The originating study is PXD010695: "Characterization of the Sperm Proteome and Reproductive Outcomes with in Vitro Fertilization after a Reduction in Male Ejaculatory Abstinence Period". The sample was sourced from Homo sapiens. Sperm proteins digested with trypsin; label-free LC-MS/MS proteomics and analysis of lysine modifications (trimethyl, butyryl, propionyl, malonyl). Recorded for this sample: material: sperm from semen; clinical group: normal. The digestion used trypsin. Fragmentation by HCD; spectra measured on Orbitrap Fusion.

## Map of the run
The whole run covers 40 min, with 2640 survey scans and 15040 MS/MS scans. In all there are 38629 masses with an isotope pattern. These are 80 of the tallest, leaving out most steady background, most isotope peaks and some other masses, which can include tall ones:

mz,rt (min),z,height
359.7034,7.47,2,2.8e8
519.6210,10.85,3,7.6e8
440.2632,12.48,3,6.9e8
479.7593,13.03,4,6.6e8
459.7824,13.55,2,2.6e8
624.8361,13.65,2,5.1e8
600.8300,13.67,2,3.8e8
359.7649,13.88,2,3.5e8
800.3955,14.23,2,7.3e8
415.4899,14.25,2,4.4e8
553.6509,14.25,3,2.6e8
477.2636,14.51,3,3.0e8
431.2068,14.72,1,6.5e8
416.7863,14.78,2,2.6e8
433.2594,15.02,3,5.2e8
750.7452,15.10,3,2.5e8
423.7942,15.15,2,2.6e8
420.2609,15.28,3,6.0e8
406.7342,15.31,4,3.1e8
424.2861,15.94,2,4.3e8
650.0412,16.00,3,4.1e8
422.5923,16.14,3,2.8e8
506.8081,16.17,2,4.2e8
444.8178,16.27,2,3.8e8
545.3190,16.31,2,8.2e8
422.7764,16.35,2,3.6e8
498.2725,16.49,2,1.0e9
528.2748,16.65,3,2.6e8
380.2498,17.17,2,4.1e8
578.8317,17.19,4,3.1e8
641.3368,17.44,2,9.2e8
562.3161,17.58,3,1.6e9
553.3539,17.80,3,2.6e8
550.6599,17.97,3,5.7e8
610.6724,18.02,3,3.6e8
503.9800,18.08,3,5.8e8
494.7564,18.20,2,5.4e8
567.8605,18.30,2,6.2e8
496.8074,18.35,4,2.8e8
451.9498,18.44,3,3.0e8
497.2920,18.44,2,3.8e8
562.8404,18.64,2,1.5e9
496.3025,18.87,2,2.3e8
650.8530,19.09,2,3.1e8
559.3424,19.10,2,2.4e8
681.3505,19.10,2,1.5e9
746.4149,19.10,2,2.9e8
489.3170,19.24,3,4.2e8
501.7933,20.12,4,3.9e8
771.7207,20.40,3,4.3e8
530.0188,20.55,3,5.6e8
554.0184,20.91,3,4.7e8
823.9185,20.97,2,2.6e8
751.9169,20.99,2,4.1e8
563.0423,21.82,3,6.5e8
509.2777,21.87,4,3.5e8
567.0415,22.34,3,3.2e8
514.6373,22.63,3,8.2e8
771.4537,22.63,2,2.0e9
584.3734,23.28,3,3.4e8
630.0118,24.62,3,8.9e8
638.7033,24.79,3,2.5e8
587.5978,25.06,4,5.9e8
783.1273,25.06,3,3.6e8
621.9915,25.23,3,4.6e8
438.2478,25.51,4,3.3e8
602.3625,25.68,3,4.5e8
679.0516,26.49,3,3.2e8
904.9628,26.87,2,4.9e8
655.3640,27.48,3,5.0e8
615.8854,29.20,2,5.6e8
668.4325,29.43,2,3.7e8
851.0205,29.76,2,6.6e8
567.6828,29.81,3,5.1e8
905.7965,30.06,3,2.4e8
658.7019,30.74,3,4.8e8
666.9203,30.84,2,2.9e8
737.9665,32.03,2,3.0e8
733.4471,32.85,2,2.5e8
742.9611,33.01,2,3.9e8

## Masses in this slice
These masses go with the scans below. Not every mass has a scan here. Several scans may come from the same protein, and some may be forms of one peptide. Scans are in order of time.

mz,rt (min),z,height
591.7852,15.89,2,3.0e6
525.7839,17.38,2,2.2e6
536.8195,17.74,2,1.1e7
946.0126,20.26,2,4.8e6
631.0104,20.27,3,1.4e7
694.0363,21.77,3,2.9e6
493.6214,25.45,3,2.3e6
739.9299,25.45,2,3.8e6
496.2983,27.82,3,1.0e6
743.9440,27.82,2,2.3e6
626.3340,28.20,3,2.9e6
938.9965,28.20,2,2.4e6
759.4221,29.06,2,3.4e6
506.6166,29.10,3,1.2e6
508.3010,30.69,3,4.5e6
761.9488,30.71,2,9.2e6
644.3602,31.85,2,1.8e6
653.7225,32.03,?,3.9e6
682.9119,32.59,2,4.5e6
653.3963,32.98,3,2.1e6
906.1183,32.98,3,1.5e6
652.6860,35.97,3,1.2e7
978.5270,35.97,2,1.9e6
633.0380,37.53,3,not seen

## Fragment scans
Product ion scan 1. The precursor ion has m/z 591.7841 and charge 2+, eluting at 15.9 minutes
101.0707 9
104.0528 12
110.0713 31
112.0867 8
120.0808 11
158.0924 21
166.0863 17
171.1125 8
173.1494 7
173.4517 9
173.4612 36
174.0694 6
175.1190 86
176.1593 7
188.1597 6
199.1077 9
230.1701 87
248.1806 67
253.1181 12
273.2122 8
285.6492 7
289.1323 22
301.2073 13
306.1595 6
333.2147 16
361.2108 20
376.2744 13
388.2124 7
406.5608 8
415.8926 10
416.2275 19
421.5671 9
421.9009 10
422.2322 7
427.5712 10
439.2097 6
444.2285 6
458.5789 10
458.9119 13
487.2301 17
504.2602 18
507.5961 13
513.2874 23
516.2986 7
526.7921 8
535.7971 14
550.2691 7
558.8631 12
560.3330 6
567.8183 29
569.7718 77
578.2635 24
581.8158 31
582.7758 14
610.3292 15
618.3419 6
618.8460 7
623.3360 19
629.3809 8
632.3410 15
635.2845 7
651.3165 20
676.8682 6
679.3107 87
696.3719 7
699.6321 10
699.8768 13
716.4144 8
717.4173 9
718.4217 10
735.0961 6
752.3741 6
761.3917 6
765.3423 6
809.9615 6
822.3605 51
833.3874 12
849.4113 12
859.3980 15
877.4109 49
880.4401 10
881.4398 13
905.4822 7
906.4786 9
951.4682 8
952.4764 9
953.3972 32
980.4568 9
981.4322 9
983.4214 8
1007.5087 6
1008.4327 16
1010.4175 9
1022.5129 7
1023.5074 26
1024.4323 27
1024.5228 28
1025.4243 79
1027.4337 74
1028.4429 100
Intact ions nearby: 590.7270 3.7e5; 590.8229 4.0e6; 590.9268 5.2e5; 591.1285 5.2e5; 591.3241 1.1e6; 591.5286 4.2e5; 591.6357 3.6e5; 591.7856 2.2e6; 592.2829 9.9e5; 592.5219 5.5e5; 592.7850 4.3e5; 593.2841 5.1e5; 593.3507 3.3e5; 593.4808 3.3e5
Proposed peptide: (tmt)-MGC(cam)TPTMR (0.99)
Assignments: {"175.12": "y_1", "306.16": "y_2", "504.26": "y_4", "765.34": "y_6", "822.36": "y_7", "361.21": "b_1", "578.26": "b_3", "679.31": "b_4", "877.41": "b_6", "158.09": "y_1-NH3", "289.13": "y_2-NH3", "487.23": "y_4-NH3", "859.40": "b_6-H2O", "333.21": "a_1", "550.27": "a_3", "651.32": "a_4", "849.41": "a_6", "582.78": "precursor-H2O++", "104.05": "Imm-M", "112.09": "Imm-R-NH3", "230.17": "tag ion"}

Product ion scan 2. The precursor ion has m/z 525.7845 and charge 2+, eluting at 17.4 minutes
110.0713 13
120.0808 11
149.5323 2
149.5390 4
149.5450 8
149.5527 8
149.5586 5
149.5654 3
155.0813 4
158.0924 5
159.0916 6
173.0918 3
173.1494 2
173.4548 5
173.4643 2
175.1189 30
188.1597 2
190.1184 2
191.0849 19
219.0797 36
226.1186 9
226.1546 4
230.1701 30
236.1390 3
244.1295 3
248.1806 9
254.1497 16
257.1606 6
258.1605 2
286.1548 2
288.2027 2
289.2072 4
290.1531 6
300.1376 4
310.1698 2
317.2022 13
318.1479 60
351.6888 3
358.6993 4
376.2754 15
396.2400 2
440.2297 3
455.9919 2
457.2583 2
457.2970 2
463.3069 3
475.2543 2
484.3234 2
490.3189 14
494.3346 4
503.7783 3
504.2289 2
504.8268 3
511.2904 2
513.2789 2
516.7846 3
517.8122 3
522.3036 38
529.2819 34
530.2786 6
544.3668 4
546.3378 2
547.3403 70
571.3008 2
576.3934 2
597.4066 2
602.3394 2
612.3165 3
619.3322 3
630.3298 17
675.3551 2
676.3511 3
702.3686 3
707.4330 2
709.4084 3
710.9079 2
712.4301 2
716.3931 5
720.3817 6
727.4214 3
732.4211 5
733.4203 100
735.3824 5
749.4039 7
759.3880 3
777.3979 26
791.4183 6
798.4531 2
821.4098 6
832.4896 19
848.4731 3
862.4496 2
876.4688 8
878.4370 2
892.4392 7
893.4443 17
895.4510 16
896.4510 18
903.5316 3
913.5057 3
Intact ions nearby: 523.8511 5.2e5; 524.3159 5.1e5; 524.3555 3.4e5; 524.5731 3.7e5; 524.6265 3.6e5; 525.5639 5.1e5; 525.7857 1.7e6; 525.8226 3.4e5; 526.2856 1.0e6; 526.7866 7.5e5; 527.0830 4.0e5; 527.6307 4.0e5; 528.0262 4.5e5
Proposed peptide: M(ox)AVWGNK(tmt) (0.99)
Assignments: {"376.28": "y_1", "490.32": "y_2", "547.34": "y_3", "733.42": "y_4", "832.49": "y_5", "903.53": "y_6", "219.08": "b_2", "318.15": "b_3", "504.23": "b_4", "716.39": "y_4-NH3", "358.70": "y_4-NH3++", "155.08": "b_2-CH4SO", "254.15": "b_3-CH4SO", "300.14": "b_3-H2O", "440.23": "b_4-CH4SO", "191.08": "a_2", "290.15": "a_3", "516.78": "precursor-H2O++", "258.16": "int(VW-CO)", "286.15": "int(VW)", "159.09": "Imm-W", "230.17": "tag ion"}

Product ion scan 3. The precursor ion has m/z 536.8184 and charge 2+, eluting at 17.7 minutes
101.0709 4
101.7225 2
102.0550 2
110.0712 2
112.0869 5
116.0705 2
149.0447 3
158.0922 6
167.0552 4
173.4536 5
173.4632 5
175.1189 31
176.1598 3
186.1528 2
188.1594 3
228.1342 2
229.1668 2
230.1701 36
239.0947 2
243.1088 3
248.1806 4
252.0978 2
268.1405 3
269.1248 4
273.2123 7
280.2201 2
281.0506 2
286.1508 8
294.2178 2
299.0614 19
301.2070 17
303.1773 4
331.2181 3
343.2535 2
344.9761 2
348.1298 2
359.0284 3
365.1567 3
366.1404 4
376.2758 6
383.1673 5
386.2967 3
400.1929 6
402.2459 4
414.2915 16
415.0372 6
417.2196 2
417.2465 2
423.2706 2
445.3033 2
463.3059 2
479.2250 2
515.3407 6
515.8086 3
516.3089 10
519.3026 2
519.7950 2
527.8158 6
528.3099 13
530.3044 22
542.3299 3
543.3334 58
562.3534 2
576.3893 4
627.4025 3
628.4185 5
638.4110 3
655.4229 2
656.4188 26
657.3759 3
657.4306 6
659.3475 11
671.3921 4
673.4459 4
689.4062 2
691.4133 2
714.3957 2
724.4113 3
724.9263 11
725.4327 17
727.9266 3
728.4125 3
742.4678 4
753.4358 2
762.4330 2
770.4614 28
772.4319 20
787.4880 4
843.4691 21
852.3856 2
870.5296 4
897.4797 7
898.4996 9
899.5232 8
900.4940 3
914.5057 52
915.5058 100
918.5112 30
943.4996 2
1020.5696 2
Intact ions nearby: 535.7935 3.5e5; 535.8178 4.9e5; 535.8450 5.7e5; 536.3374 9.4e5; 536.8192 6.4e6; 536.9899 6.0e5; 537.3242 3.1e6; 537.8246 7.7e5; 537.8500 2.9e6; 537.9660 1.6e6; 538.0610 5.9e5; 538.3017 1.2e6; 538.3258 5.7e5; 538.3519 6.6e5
Proposed peptide: (tmt)-ALELNQR (0.99)
Assignments: {"175.12": "y_1", "303.18": "y_2", "417.22": "y_3", "530.30": "y_4", "659.35": "y_5", "772.43": "y_6", "301.21": "b_1", "414.29": "b_2", "543.33": "b_3", "656.42": "b_4", "770.46": "b_5", "158.09": "y_1-NH3", "286.15": "y_2-NH3", "400.19": "y_3-NH3", "638.41": "b_4-H2O", "753.44": "b_5-NH3", "273.21": "a_1", "386.30": "a_2", "515.34": "a_3", "628.42": "a_4", "742.47": "a_5", "527.82": "precursor-H2O++", "528.31": "precursor-NH3++", "101.07": "Imm-Q", "102.06": "Imm-E", "112.09": "Imm-R-NH3", "230.17": "tag ion"}

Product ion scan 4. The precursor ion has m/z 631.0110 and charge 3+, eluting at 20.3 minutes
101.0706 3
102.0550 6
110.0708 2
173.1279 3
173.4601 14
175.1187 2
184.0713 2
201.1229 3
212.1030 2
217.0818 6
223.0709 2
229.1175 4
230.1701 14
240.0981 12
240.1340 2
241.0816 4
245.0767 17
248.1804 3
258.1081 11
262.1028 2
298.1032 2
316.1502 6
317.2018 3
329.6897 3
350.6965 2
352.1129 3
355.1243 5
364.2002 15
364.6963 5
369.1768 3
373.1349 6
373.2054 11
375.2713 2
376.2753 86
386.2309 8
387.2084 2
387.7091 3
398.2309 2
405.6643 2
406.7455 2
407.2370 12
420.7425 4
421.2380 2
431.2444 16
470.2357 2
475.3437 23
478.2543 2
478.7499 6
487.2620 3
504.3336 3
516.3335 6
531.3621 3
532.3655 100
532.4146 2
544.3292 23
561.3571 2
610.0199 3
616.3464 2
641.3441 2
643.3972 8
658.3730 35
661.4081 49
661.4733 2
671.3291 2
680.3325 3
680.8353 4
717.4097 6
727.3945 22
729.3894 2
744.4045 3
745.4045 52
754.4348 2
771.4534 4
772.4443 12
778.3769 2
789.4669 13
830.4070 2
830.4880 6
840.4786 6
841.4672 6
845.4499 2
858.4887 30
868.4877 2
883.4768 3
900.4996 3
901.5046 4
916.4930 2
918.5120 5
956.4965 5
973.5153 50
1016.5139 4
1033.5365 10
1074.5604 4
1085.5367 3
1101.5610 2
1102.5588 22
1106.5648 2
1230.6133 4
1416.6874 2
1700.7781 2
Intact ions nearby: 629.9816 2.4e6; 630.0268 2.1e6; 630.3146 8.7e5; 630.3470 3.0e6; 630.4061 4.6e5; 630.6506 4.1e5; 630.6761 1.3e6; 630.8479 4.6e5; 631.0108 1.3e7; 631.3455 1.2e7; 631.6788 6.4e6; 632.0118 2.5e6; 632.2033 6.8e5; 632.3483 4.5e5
Proposed peptide: (tmt)-SNLNSLDEQEGVK(tmt) (0.99)
Assignments: {"376.28": "y_1", "475.34": "y_2", "532.37": "y_3", "661.41": "y_4", "789.47": "y_5", "918.51": "y_6", "1033.54": "y_7", "317.20": "b_1", "431.24": "b_2", "544.33": "b_3", "658.37": "b_4", "745.40": "b_5", "858.49": "b_6", "973.52": "b_7", "1102.56": "b_8", "1230.61": "b_9", "1416.69": "b_11", "643.40": "y_4-H2O", "771.45": "y_5-H2O", "772.44": "y_5-NH3", "386.23": "y_5-H2O++", "900.50": "y_6-H2O", "1016.51": "y_7-NH3", "641.34": "b_4-NH3", "727.39": "b_5-H2O", "840.48": "b_6-H2O", "841.47": "b_6-NH3", "956.50": "b_7-NH3", "1085.54": "b_8-NH3", "516.33": "a_3", "717.41": "a_5", "830.49": "a_6", "1074.56": "a_8", "173.13": "int(SL-CO)", "201.12": "int(SL)", "217.08": "int(DE-CO)", "229.12": "int(LD)", "240.10": "int(EQ-H2O)", "245.08": "int(DE)", "258.11": "int(EQ)", "316.15": "int(SLD)", "355.12": "int(DEQ-H2O)", "373.13": "int(DEQ)", "101.07": "Imm-Q", "102.06": "Imm-E", "230.17": "tag ion"}

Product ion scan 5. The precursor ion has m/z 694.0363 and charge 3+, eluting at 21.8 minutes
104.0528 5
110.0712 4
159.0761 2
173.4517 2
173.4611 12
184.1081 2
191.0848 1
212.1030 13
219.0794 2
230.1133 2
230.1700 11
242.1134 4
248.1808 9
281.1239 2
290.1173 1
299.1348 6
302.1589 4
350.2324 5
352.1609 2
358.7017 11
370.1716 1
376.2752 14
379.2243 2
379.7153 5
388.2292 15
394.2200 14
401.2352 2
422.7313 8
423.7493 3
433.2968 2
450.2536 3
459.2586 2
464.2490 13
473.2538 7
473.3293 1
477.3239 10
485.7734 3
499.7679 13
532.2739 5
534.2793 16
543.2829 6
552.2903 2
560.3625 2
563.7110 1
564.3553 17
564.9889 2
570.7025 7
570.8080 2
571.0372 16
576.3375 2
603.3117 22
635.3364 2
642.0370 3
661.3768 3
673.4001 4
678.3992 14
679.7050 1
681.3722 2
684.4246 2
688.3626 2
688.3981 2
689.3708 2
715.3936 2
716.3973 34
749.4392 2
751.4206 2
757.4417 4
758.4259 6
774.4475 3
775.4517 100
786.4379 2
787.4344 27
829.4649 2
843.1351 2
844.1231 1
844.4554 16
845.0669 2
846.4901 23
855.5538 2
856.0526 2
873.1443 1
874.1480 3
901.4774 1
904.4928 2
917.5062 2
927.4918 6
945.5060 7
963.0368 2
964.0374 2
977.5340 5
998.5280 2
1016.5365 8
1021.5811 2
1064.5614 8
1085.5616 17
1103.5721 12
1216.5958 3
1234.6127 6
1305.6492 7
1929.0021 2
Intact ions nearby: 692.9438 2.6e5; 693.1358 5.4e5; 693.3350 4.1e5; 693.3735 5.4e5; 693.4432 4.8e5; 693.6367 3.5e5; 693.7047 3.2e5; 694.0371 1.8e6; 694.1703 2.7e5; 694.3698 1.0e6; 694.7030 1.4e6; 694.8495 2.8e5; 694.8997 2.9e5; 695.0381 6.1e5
Proposed peptide: (tmt)-GNMALAGTASMAPNSTK(tmt) (0.99)
Assignments: {"376.28": "y_1", "477.32": "y_2", "564.36": "y_3", "678.40": "y_4", "775.45": "y_5", "388.23": "y_5++", "846.49": "y_6", "423.75": "y_6++", "977.53": "y_7", "1064.56": "y_8", "401.24": "b_2", "532.27": "b_3", "603.31": "b_4", "716.40": "b_5", "787.43": "b_6", "844.46": "b_7", "945.51": "b_8", "1016.54": "b_9", "1103.57": "b_10", "1234.61": "b_11", "1305.65": "b_12", "661.38": "y_4-NH3", "757.44": "y_5-H2O", "758.43": "y_5-NH3", "379.22": "y_5-H2O++", "379.72": "y_5-NH3++", "829.46": "y_6-NH3", "927.49": "b_8-H2O", "998.53": "b_9-H2O", "1085.56": "b_10-H2O", "1216.60": "b_11-H2O", "688.40": "a_5", "917.51": "a_8", "688.36": "precursor-NH3+++", "159.08": "int(GT)", "184.11": "int(PN-CO)", "191.08": "int(SM-CO)", "212.10": "int(PN)", "219.08": "int(SM)", "230.11": "int(AGT)", "281.12": "int(PNS-H2O)", "290.12": "int(ASM)", "299.13": "int(PNS)", "370.17": "int(APNS)", "104.05": "Imm-M", "230.17": "tag ion"}

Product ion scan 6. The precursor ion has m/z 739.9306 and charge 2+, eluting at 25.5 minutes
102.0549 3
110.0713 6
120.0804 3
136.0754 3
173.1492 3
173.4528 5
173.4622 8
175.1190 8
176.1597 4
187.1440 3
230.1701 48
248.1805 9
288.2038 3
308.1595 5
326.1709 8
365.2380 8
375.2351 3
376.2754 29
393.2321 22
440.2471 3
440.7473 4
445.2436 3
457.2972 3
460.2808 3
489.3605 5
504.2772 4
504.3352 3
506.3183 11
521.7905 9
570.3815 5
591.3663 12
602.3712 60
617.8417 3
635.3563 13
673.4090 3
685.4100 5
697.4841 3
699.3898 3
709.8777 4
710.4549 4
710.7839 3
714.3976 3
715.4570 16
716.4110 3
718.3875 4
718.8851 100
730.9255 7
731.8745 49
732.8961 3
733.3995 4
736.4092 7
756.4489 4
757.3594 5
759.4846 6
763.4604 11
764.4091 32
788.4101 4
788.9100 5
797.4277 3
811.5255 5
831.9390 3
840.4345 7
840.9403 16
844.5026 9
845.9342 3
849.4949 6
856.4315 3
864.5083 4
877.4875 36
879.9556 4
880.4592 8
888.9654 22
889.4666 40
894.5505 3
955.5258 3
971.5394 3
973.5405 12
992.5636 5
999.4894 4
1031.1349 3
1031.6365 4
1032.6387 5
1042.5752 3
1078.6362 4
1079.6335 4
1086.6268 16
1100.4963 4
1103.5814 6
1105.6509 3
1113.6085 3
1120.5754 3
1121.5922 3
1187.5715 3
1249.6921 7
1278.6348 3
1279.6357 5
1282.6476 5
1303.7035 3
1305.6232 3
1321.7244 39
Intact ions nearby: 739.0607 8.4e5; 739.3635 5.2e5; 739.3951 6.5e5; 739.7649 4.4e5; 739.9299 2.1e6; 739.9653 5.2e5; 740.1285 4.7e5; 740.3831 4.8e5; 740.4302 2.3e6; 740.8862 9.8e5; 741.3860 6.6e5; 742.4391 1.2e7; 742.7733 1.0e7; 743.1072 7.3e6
Proposed peptide: (tmt)-YLEELPEK(tmt) (0.99)
Assignments: {"376.28": "y_1", "602.37": "y_3", "715.46": "y_4", "844.50": "y_5", "973.54": "y_6", "1086.63": "y_7", "393.23": "b_1", "506.32": "b_2", "635.36": "b_3", "764.41": "b_4", "877.49": "b_5", "1103.58": "b_7", "955.53": "y_6-H2O", "365.24": "a_1", "736.41": "a_4", "849.49": "a_5", "730.93": "precursor-H2O++", "102.05": "Imm-E", "136.08": "Imm-Y", "230.17": "tag ion"}

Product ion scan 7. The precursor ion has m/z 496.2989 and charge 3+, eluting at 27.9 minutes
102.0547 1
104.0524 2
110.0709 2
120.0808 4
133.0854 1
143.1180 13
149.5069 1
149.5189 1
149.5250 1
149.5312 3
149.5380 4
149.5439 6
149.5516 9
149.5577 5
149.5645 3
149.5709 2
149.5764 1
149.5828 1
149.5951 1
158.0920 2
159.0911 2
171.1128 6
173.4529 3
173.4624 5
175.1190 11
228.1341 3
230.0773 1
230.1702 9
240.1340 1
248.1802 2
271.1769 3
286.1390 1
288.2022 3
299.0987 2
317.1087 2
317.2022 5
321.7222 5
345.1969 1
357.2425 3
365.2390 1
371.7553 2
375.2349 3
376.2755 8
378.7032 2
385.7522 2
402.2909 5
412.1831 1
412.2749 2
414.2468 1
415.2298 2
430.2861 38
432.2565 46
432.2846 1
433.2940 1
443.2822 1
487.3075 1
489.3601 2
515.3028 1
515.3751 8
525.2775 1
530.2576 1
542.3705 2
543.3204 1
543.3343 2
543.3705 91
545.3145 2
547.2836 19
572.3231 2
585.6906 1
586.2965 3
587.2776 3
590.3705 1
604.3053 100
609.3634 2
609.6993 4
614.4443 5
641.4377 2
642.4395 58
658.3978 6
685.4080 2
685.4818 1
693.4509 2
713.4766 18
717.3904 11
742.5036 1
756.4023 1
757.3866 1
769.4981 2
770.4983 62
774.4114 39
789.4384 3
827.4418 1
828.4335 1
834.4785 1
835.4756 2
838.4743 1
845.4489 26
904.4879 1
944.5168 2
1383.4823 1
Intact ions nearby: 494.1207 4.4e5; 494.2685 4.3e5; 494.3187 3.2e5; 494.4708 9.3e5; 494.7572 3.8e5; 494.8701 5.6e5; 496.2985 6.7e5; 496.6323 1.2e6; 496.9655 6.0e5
Proposed peptide: (tmt)-SLIVAGLGDGSIR (0.99)
Assignments: {"175.12": "y_1", "288.20": "y_2", "375.23": "y_3", "432.26": "y_4", "547.28": "y_5", "604.31": "y_6", "717.39": "y_7", "774.41": "y_8", "845.45": "y_9", "944.52": "y_10", "317.20": "b_1", "430.29": "b_2", "543.37": "b_3", "642.44": "b_4", "713.48": "b_5", "770.50": "b_6", "158.09": "y_1-NH3", "271.18": "y_2-NH3", "414.25": "y_4-H2O", "415.23": "y_4-NH3", "530.26": "y_5-NH3", "586.30": "y_6-H2O", "587.28": "y_6-NH3", "756.40": "y_8-H2O", "757.39": "y_8-NH3", "378.70": "y_8-H2O++", "827.44": "y_9-H2O", "412.27": "b_2-H2O", "402.29": "a_2", "515.38": "a_3", "614.44": "a_4", "685.48": "a_5", "742.50": "a_6", "143.12": "int(VA-CO)", "171.11": "int(VA)", "228.13": "int(VAG)", "230.08": "int(GDG)", "286.14": "int(LGD)", "317.11": "int(GDGS)", "230.17": "tag ion"}

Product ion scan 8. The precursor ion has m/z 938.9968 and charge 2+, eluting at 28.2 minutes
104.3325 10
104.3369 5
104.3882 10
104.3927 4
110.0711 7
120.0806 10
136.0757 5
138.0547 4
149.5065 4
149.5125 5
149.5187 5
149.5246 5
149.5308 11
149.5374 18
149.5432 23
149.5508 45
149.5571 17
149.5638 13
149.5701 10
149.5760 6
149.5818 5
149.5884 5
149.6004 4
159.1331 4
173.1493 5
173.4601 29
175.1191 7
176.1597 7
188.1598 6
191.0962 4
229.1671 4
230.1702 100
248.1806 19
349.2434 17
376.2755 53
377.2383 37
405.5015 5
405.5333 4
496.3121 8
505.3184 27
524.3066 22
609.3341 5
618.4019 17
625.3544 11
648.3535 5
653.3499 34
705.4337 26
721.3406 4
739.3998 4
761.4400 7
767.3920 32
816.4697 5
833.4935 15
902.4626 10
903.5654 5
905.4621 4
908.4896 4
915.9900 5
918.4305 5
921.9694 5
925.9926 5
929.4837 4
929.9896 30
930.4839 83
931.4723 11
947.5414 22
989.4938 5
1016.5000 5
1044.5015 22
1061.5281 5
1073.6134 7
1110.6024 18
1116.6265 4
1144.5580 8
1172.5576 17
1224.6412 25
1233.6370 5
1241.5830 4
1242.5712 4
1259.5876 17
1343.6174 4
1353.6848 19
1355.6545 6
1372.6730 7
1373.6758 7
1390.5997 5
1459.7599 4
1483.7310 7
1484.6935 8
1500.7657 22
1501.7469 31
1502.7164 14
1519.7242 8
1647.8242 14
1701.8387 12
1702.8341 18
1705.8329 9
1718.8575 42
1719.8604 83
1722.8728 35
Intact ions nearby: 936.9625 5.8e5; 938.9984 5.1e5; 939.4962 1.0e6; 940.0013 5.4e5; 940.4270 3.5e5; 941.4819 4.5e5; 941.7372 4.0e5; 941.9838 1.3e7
Proposed peptide: (tmt)-FFENYNQSLEK(tmt) (0.99)
Assignments: {"376.28": "y_1", "505.32": "y_2", "618.40": "y_3", "705.43": "y_4", "833.49": "y_5", "947.54": "y_6", "1110.60": "y_7", "1224.64": "y_8", "1353.68": "y_9", "1500.77": "y_10", "377.24": "b_1", "524.31": "b_2", "653.35": "b_3", "767.39": "b_4", "1044.50": "b_6", "1172.56": "b_7", "1259.59": "b_8", "1372.67": "b_9", "816.47": "y_5-NH3", "1241.58": "b_8-H2O", "1242.57": "b_8-NH3", "1355.65": "b_9-NH3", "1484.69": "b_10-NH3", "349.24": "a_1", "496.31": "a_2", "625.35": "a_3", "739.40": "a_4", "1016.50": "a_6", "1144.56": "a_7", "929.99": "precursor-H2O++", "930.48": "precursor-NH3++", "120.08": "Imm-F", "136.08": "Imm-Y", "230.17": "tag ion", "1373.68": "b_9 isotope"}

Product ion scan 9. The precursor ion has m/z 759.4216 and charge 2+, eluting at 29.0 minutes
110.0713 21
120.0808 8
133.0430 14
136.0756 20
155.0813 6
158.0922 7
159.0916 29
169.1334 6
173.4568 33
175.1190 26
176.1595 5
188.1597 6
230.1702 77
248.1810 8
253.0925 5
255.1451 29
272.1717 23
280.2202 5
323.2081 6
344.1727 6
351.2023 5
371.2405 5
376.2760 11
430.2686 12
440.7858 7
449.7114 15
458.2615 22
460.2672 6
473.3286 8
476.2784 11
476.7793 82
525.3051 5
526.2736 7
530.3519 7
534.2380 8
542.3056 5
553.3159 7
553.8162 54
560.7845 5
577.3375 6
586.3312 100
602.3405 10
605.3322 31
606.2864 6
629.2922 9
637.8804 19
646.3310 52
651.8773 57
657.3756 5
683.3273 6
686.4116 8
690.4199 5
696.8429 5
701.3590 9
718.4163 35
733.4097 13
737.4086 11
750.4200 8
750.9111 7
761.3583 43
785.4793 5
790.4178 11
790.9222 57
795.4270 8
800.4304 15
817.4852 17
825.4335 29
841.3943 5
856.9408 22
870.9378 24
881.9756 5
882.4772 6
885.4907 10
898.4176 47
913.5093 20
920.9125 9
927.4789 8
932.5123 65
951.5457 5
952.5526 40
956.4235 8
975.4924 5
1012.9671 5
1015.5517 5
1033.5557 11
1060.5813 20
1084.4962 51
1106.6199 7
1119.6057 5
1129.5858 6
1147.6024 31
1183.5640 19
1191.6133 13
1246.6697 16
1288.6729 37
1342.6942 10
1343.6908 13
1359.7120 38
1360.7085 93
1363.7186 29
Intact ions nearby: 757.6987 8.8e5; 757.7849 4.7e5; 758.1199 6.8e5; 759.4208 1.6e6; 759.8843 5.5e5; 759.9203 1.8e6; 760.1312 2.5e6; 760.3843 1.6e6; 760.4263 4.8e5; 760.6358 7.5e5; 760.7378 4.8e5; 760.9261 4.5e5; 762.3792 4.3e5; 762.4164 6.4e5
Proposed peptide: (tmt)-PMFIVN(deam)TNVPR (0.99)
Assignments: {"175.12": "y_1", "272.17": "y_2", "371.24": "y_3", "586.33": "y_5", "701.36": "y_6", "800.43": "y_7", "913.51": "y_8", "1060.58": "y_9", "1191.61": "y_10", "458.26": "b_2", "605.33": "b_3", "718.42": "b_4", "817.49": "b_5", "932.51": "b_6", "1033.56": "b_7", "1147.60": "b_8", "1246.67": "b_9", "158.09": "y_1-NH3", "255.15": "y_2-NH3", "1015.55": "b_7-H2O", "1129.59": "b_8-H2O", "430.27": "a_2", "577.34": "a_3", "690.42": "a_4", "1119.61": "a_8", "750.42": "precursor-H2O++", "750.91": "precursor-NH3++", "120.08": "Imm-F", "230.17": "tag ion"}

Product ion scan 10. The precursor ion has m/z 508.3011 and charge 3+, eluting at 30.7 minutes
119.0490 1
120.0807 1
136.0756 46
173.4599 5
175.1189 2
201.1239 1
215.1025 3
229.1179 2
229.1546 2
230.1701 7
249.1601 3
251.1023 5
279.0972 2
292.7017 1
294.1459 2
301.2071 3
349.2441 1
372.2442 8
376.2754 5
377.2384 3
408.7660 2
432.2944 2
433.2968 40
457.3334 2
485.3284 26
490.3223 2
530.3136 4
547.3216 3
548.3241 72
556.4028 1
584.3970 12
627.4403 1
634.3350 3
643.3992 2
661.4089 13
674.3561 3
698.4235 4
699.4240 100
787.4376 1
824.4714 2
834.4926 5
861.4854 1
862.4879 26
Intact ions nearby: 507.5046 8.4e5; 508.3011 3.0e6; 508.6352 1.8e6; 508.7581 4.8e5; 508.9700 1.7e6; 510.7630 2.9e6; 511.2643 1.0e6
Proposed peptide: (tmt)-AALVDYLDGK(tmt) (0.99)
Assignments: {"376.28": "y_1", "433.30": "y_2", "548.32": "y_3", "661.41": "y_4", "824.47": "y_5", "301.21": "b_1", "372.24": "b_2", "485.33": "b_3", "584.40": "b_4", "699.42": "b_5", "862.49": "b_6", "530.31": "y_3-H2O", "643.40": "y_4-H2O", "457.33": "a_3", "556.40": "a_4", "834.49": "a_6", "201.12": "int(LD-CO)", "215.10": "int(VD)", "229.12": "int(LD)", "251.10": "int(DY-CO)", "279.10": "int(DY)", "136.08": "Imm-Y", "230.17": "tag ion"}

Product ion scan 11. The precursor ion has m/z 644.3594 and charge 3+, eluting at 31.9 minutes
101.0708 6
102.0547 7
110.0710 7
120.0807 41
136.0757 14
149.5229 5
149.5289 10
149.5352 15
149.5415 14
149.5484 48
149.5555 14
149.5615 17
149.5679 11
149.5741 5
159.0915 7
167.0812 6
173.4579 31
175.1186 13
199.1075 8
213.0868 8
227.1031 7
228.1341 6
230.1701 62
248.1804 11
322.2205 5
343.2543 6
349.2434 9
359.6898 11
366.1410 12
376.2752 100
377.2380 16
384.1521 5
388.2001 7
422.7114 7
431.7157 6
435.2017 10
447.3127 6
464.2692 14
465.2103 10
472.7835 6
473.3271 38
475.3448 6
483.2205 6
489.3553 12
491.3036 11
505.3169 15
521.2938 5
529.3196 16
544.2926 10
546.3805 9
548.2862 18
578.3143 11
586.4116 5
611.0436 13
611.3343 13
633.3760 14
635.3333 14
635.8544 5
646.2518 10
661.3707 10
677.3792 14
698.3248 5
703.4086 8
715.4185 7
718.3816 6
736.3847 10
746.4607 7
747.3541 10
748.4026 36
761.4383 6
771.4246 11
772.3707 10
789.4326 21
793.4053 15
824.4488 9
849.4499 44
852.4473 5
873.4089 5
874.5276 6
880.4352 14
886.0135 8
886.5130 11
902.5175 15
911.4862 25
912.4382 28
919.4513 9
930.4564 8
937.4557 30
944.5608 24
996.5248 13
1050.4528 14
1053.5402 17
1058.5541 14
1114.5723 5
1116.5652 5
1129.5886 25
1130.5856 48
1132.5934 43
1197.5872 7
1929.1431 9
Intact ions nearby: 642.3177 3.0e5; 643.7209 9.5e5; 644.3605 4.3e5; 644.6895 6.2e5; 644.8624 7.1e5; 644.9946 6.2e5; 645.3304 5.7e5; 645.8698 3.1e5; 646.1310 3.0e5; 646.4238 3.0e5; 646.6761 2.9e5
Proposed peptide: not identified
Part of the spectrum fits: (tmt)-SFGGGTGSGFTSLLMER, 3+, precursor 644.99. Ions: y_1 175.12, y_3 435.20, b_2 464.27, b_3 521.29, y_4 548.29, b_4 578.31, b_5 635.33, y_5 661.37, b_6 736.38, y_6 748.40, b_7 793.41, y_7 849.45, b_8 880.44, b_9 937.46, y_8 996.52, y_9 1053.54, y_11 1197.59

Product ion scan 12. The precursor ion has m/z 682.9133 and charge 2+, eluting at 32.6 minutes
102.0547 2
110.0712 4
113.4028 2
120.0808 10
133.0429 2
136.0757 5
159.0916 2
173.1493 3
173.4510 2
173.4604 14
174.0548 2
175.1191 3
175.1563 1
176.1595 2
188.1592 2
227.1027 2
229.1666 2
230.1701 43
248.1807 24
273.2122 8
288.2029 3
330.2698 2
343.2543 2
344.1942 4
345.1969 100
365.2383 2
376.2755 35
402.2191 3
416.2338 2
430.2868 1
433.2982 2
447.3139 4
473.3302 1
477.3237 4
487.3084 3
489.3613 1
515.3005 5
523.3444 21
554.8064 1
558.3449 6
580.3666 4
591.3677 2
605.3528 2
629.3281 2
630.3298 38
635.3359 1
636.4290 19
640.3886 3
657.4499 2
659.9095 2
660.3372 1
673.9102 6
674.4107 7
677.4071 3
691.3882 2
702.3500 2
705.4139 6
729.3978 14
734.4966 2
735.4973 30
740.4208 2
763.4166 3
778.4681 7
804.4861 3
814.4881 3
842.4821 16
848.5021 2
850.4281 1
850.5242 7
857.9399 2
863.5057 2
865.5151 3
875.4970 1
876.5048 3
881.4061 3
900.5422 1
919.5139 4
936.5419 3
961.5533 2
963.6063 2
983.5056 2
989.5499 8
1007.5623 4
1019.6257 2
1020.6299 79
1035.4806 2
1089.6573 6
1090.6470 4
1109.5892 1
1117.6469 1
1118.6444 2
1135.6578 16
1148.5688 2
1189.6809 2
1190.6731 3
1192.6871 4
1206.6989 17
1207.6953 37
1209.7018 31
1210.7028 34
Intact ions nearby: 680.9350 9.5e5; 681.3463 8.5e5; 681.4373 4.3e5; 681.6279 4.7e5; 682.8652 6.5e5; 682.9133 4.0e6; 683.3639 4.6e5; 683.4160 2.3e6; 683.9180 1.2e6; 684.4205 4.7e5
Proposed peptide: (tmt)-N(deam)GLDVLFK(tmt) (0.99)
Assignments: {"376.28": "y_1", "523.34": "y_2", "636.43": "y_3", "735.50": "y_4", "850.52": "y_5", "963.61": "y_6", "1020.63": "y_7", "345.20": "b_1", "402.22": "b_2", "515.30": "b_3", "630.33": "b_4", "729.40": "b_5", "842.48": "b_6", "989.55": "b_7", "487.31": "a_3", "814.49": "a_6", "961.55": "a_7", "673.91": "precursor-H2O++", "120.08": "Imm-F", "230.17": "tag ion", "674.41": "precursor-H2O++ isotope"}

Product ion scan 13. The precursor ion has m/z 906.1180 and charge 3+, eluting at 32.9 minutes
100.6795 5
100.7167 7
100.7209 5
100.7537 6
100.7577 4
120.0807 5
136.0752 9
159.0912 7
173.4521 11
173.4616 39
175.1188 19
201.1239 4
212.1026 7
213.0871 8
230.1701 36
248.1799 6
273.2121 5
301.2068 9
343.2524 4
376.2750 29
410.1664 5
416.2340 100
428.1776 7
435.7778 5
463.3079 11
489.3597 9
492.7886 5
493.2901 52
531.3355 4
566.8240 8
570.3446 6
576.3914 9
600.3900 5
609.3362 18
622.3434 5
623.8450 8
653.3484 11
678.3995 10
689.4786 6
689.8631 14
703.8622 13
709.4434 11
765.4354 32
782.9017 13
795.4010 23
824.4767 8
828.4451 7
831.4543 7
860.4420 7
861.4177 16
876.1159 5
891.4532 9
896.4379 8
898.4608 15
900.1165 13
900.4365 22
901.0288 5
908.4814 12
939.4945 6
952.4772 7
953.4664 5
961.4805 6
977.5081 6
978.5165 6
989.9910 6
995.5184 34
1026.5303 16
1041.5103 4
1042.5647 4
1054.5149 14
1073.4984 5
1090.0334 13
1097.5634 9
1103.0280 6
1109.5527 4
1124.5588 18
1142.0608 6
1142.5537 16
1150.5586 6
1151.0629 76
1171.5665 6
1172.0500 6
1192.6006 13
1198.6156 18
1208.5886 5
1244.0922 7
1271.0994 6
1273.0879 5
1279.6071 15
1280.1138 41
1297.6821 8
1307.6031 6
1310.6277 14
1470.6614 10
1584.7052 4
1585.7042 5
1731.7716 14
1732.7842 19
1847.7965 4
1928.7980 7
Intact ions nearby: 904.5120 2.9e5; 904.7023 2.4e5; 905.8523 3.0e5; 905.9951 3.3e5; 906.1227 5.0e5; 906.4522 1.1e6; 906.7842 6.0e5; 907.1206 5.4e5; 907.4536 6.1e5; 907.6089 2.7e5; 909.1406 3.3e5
Proposed peptide: (tmt)-ADPK(tmt)DFNC(cam)WESLGEAYLSR (0.99)
Assignments: {"175.12": "y_1", "609.34": "y_5", "795.40": "y_7", "908.48": "y_8", "995.52": "y_9", "1124.56": "y_10", "1310.63": "y_11", "1470.66": "y_12", "1584.71": "y_13", "1731.77": "y_14", "1151.06": "y_17++", "1208.59": "y_18++", "301.21": "b_1", "416.23": "b_2", "435.78": "b_4++", "493.29": "b_5++", "566.82": "b_6++", "623.85": "b_7++", "703.86": "b_8++", "861.42": "b_10++", "961.48": "b_12++", "989.99": "b_13++", "1054.51": "b_14++", "1090.03": "b_15++", "1171.57": "b_16++", "891.45": "y_8-NH3", "977.51": "y_9-H2O", "1142.06": "y_17-H2O++", "1142.55": "y_17-NH3++", "896.44": "b_11-NH3++", "952.48": "b_12-H2O++", "273.21": "a_1", "900.12": "precursor-H2O+++", "900.44": "precursor-NH3+++", "201.12": "int(SL)", "213.09": "int(DP)", "570.34": "int(DPK(tmt))", "831.45": "int(PK(tmt)DFN)", "120.08": "Imm-F", "136.08": "Imm-Y", "159.09": "Imm-W", "230.17": "tag ion", "978.52": "y_9-H2O isotope", "1585.70": "y_13 isotope", "1732.78": "y_14 isotope"}
Apparently also in the isolation window: (tmt)-SLTFSPDSQLLVTASDDGYIK(tmt), 3+, precursor 905.82. Ions: y_1 376.28, y_2 489.36, b_3 531.34, b_4 678.40, y_4 709.44, b_5 765.44, y_5 824.48, y_6 939.49, y_7 1026.53, y_8 1097.56, b_9 1192.60, y_9 1198.62, y_10 1297.68

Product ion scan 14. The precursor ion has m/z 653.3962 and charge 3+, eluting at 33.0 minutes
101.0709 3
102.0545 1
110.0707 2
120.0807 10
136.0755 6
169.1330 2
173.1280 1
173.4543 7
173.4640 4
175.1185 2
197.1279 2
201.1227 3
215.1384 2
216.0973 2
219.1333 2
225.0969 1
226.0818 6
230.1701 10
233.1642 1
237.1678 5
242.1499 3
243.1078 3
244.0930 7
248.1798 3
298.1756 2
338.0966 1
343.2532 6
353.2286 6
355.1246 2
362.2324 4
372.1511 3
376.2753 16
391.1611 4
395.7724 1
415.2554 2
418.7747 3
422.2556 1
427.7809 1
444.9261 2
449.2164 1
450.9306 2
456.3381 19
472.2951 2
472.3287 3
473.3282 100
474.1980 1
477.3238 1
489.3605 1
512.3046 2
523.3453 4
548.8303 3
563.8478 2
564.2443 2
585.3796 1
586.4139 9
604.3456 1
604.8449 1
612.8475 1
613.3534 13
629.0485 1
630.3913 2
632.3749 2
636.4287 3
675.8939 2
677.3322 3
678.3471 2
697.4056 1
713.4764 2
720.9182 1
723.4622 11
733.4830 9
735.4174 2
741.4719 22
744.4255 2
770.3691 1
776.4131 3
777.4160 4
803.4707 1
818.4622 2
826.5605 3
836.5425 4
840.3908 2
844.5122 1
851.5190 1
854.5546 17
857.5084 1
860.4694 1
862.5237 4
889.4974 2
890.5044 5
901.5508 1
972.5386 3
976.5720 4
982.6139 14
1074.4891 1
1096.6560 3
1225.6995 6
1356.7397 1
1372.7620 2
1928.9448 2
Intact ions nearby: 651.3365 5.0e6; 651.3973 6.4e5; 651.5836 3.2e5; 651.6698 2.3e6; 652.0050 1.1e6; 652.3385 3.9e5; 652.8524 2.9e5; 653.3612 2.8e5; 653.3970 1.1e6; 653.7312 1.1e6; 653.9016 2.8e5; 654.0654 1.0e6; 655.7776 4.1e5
Proposed peptide: (tmt)-LLPTSLQNEFIPK(tmt) (0.99)
Assignments: {"376.28": "y_1", "473.33": "y_2", "237.17": "y_2++", "586.41": "y_3", "733.48": "y_4", "862.52": "y_5", "976.57": "y_6", "343.25": "b_1", "456.34": "b_2", "741.47": "b_5", "854.55": "b_6", "982.61": "b_7", "1096.66": "b_8", "1225.70": "b_9", "1372.76": "b_10", "844.51": "y_5-H2O", "636.43": "b_4-H2O", "723.46": "b_5-H2O", "836.54": "b_6-H2O", "713.48": "a_5", "826.56": "a_6", "173.13": "int(SL-CO)", "201.12": "int(SL)", "216.10": "int(NE-CO)", "226.08": "int(NE-H2O)", "242.15": "int(LQ)", "243.11": "int(QN)", "244.09": "int(NE)", "372.15": "int(QNE)", "391.16": "int(NEF)", "101.07": "Imm-Q", "102.05": "Imm-E", "120.08": "Imm-F", "230.17": "tag ion"}

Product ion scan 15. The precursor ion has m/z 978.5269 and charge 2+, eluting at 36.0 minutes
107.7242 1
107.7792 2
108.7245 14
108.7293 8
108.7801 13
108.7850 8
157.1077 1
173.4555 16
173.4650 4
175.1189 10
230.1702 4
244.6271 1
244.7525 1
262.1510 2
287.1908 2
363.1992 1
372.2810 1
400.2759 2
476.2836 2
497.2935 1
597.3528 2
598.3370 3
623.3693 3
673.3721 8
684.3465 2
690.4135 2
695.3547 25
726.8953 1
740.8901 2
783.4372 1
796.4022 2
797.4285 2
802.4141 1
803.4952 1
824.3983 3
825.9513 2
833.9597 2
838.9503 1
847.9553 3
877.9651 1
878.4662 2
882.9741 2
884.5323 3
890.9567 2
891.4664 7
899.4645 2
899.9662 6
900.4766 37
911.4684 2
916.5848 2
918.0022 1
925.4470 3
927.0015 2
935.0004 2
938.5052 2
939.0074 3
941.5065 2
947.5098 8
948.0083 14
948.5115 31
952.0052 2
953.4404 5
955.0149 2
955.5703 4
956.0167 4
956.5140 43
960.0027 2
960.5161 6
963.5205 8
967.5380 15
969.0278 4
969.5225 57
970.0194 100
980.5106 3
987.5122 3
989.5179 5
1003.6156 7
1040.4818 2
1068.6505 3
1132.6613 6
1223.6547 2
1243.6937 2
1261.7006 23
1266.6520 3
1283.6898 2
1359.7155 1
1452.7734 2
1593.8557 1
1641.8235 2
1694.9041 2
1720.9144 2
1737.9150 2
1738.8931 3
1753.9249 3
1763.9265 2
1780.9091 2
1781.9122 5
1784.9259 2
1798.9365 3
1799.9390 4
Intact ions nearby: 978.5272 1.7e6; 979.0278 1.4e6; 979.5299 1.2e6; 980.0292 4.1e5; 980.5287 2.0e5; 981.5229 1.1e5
Proposed peptide: (tmt)-GLGTDEESILTLLTSR and a sodium ion in place of a proton (+21.982 Da), position not fixed by the fragments (0.90)
Assignments: {"175.12": "y_1", "262.15": "y_2", "363.20": "y_3", "476.28": "y_4", "690.41": "y_6", "803.50": "y_7", "916.58": "y_8", "1003.62": "y_9", "1132.66": "y_10", "1261.70": "y_11", "287.19": "b_1", "400.28": "b_2", "695.35": "b_5", "824.40": "b_6", "953.44": "b_7", "1593.86": "b_13", "1694.90": "b_14", "157.11": "y_1-H2O", "1243.69": "y_11-H2O", "1763.93": "b_15-H2O", "372.28": "a_2", "796.40": "a_6", "925.45": "a_7", "969.52": "precursor-H2O++", "970.02": "precursor-NH3++", "230.17": "tag ion"}

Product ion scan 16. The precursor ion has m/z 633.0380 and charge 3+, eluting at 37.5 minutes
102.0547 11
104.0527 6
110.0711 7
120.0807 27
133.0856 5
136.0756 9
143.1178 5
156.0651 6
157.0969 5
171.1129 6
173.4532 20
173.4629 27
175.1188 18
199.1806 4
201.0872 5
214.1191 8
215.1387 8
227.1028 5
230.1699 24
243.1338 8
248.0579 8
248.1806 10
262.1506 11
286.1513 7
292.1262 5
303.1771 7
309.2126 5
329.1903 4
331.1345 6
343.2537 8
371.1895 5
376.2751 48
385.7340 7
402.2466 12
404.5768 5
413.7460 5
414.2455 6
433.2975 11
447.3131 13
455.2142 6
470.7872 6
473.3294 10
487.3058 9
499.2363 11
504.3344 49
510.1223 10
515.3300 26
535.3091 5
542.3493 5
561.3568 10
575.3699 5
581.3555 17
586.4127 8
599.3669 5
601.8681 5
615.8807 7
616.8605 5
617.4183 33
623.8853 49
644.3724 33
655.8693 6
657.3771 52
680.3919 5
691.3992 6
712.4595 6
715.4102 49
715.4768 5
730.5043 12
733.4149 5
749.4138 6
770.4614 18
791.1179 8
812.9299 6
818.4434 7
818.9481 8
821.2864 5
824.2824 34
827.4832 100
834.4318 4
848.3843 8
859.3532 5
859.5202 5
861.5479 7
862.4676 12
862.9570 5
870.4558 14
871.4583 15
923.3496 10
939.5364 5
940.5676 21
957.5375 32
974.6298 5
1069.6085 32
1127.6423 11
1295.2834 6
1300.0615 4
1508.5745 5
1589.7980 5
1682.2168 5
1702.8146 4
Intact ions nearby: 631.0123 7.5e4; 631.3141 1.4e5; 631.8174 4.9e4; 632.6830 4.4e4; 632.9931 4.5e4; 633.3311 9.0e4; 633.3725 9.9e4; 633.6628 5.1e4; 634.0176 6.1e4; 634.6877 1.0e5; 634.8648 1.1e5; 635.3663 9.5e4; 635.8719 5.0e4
Proposed peptide: (tmt)-IAQDLGLELAELVQR (0.99)
Assignments: {"175.12": "y_1", "303.18": "y_2", "402.25": "y_3", "515.33": "y_4", "644.37": "y_5", "715.41": "y_6", "957.54": "y_8", "1127.64": "y_10", "343.25": "b_1", "542.35": "b_3", "657.38": "b_4", "770.46": "b_5", "827.48": "b_6", "940.57": "b_7", "1069.61": "b_8", "286.15": "y_2-NH3", "102.05": "Imm-E", "230.17": "tag ion"}

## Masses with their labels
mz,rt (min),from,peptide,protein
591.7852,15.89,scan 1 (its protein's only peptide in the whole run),(tmt)-MGC(cam)TPTMR,ANKEF1 (rests on one peptide)
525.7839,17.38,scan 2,M(ox)AVWGNK(tmt),GSTM1 (or a close relative)
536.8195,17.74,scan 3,(tmt)-ALELNQR,SKIC3 (or a close relative)
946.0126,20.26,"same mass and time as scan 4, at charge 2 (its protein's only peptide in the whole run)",(tmt)-SNLNSLDEQEGVK(tmt),GGCT (rests on one peptide)
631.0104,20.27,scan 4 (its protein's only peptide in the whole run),(tmt)-SNLNSLDEQEGVK(tmt),GGCT (rests on one peptide)
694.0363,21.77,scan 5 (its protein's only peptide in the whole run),(tmt)-GNMALAGTASMAPNSTK(tmt),GARIN4 (rests on one peptide)
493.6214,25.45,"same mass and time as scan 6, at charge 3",(tmt)-YLEELPEK(tmt),GSTM1 (or a close relative)
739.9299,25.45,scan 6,(tmt)-YLEELPEK(tmt),GSTM1 (or a close relative)
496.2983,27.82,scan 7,(tmt)-SLIVAGLGDGSIR,RPTOR
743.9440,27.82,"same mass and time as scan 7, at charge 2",(tmt)-SLIVAGLGDGSIR,RPTOR
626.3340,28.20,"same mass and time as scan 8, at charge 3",(tmt)-FFENYNQSLEK(tmt),SKIC3
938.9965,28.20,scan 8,(tmt)-FFENYNQSLEK(tmt),SKIC3
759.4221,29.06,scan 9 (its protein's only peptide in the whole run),(tmt)-PMFIVN(deam)TNVPR,MIF (rests on one peptide)
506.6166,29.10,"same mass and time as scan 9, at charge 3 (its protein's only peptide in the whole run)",(tmt)-PMFIVN(deam)TNVPR,MIF (rests on one peptide)
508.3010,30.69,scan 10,(tmt)-AALVDYLDGK(tmt),SKIC3
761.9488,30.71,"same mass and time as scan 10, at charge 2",(tmt)-AALVDYLDGK(tmt),SKIC3
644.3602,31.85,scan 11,no label,-
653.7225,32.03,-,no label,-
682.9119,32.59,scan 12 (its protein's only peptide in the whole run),(tmt)-N(deam)GLDVLFK(tmt),SLC25A11 (rests on one peptide)
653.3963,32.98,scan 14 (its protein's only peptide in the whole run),(tmt)-LLPTSLQNEFIPK(tmt),AXDND1 (rests on one peptide)
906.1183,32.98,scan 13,(tmt)-ADPK(tmt)DFNC(cam)WESLGEAYLSR,SKIC3
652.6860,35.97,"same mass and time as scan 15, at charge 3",(tmt)-GLGTDEESILTLLTSR + a sodium ion in place of a proton (+21.982 Da) (site open),ANXA5
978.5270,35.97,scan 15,(tmt)-GLGTDEESILTLLTSR with a sodium ion in place of a proton (+21.982 Da); the site is not settled,ANXA5
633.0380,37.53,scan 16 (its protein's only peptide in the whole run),(tmt)-IAQDLGLELAELVQR,PCDHA10 (or a close relative) (rests on one peptide)

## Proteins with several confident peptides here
- Scans 2 and 6: 2 peptides of Glutathione S-transferase Mu 1 (GSTM1, P09488). These scans cover residues 127-134 and 212-218 of its 218 residues. Each could also come from a close relative.
- Scans 3, 8, 10 and 13: 4 peptides of Superkiller complex protein 3 (SKIC3, Q6PGP7). These scans cover residues 593-611, 682-691, 1316-1326 and 1554-1560 of its 1564 residues. 1 of the peptides could also come from a close relative.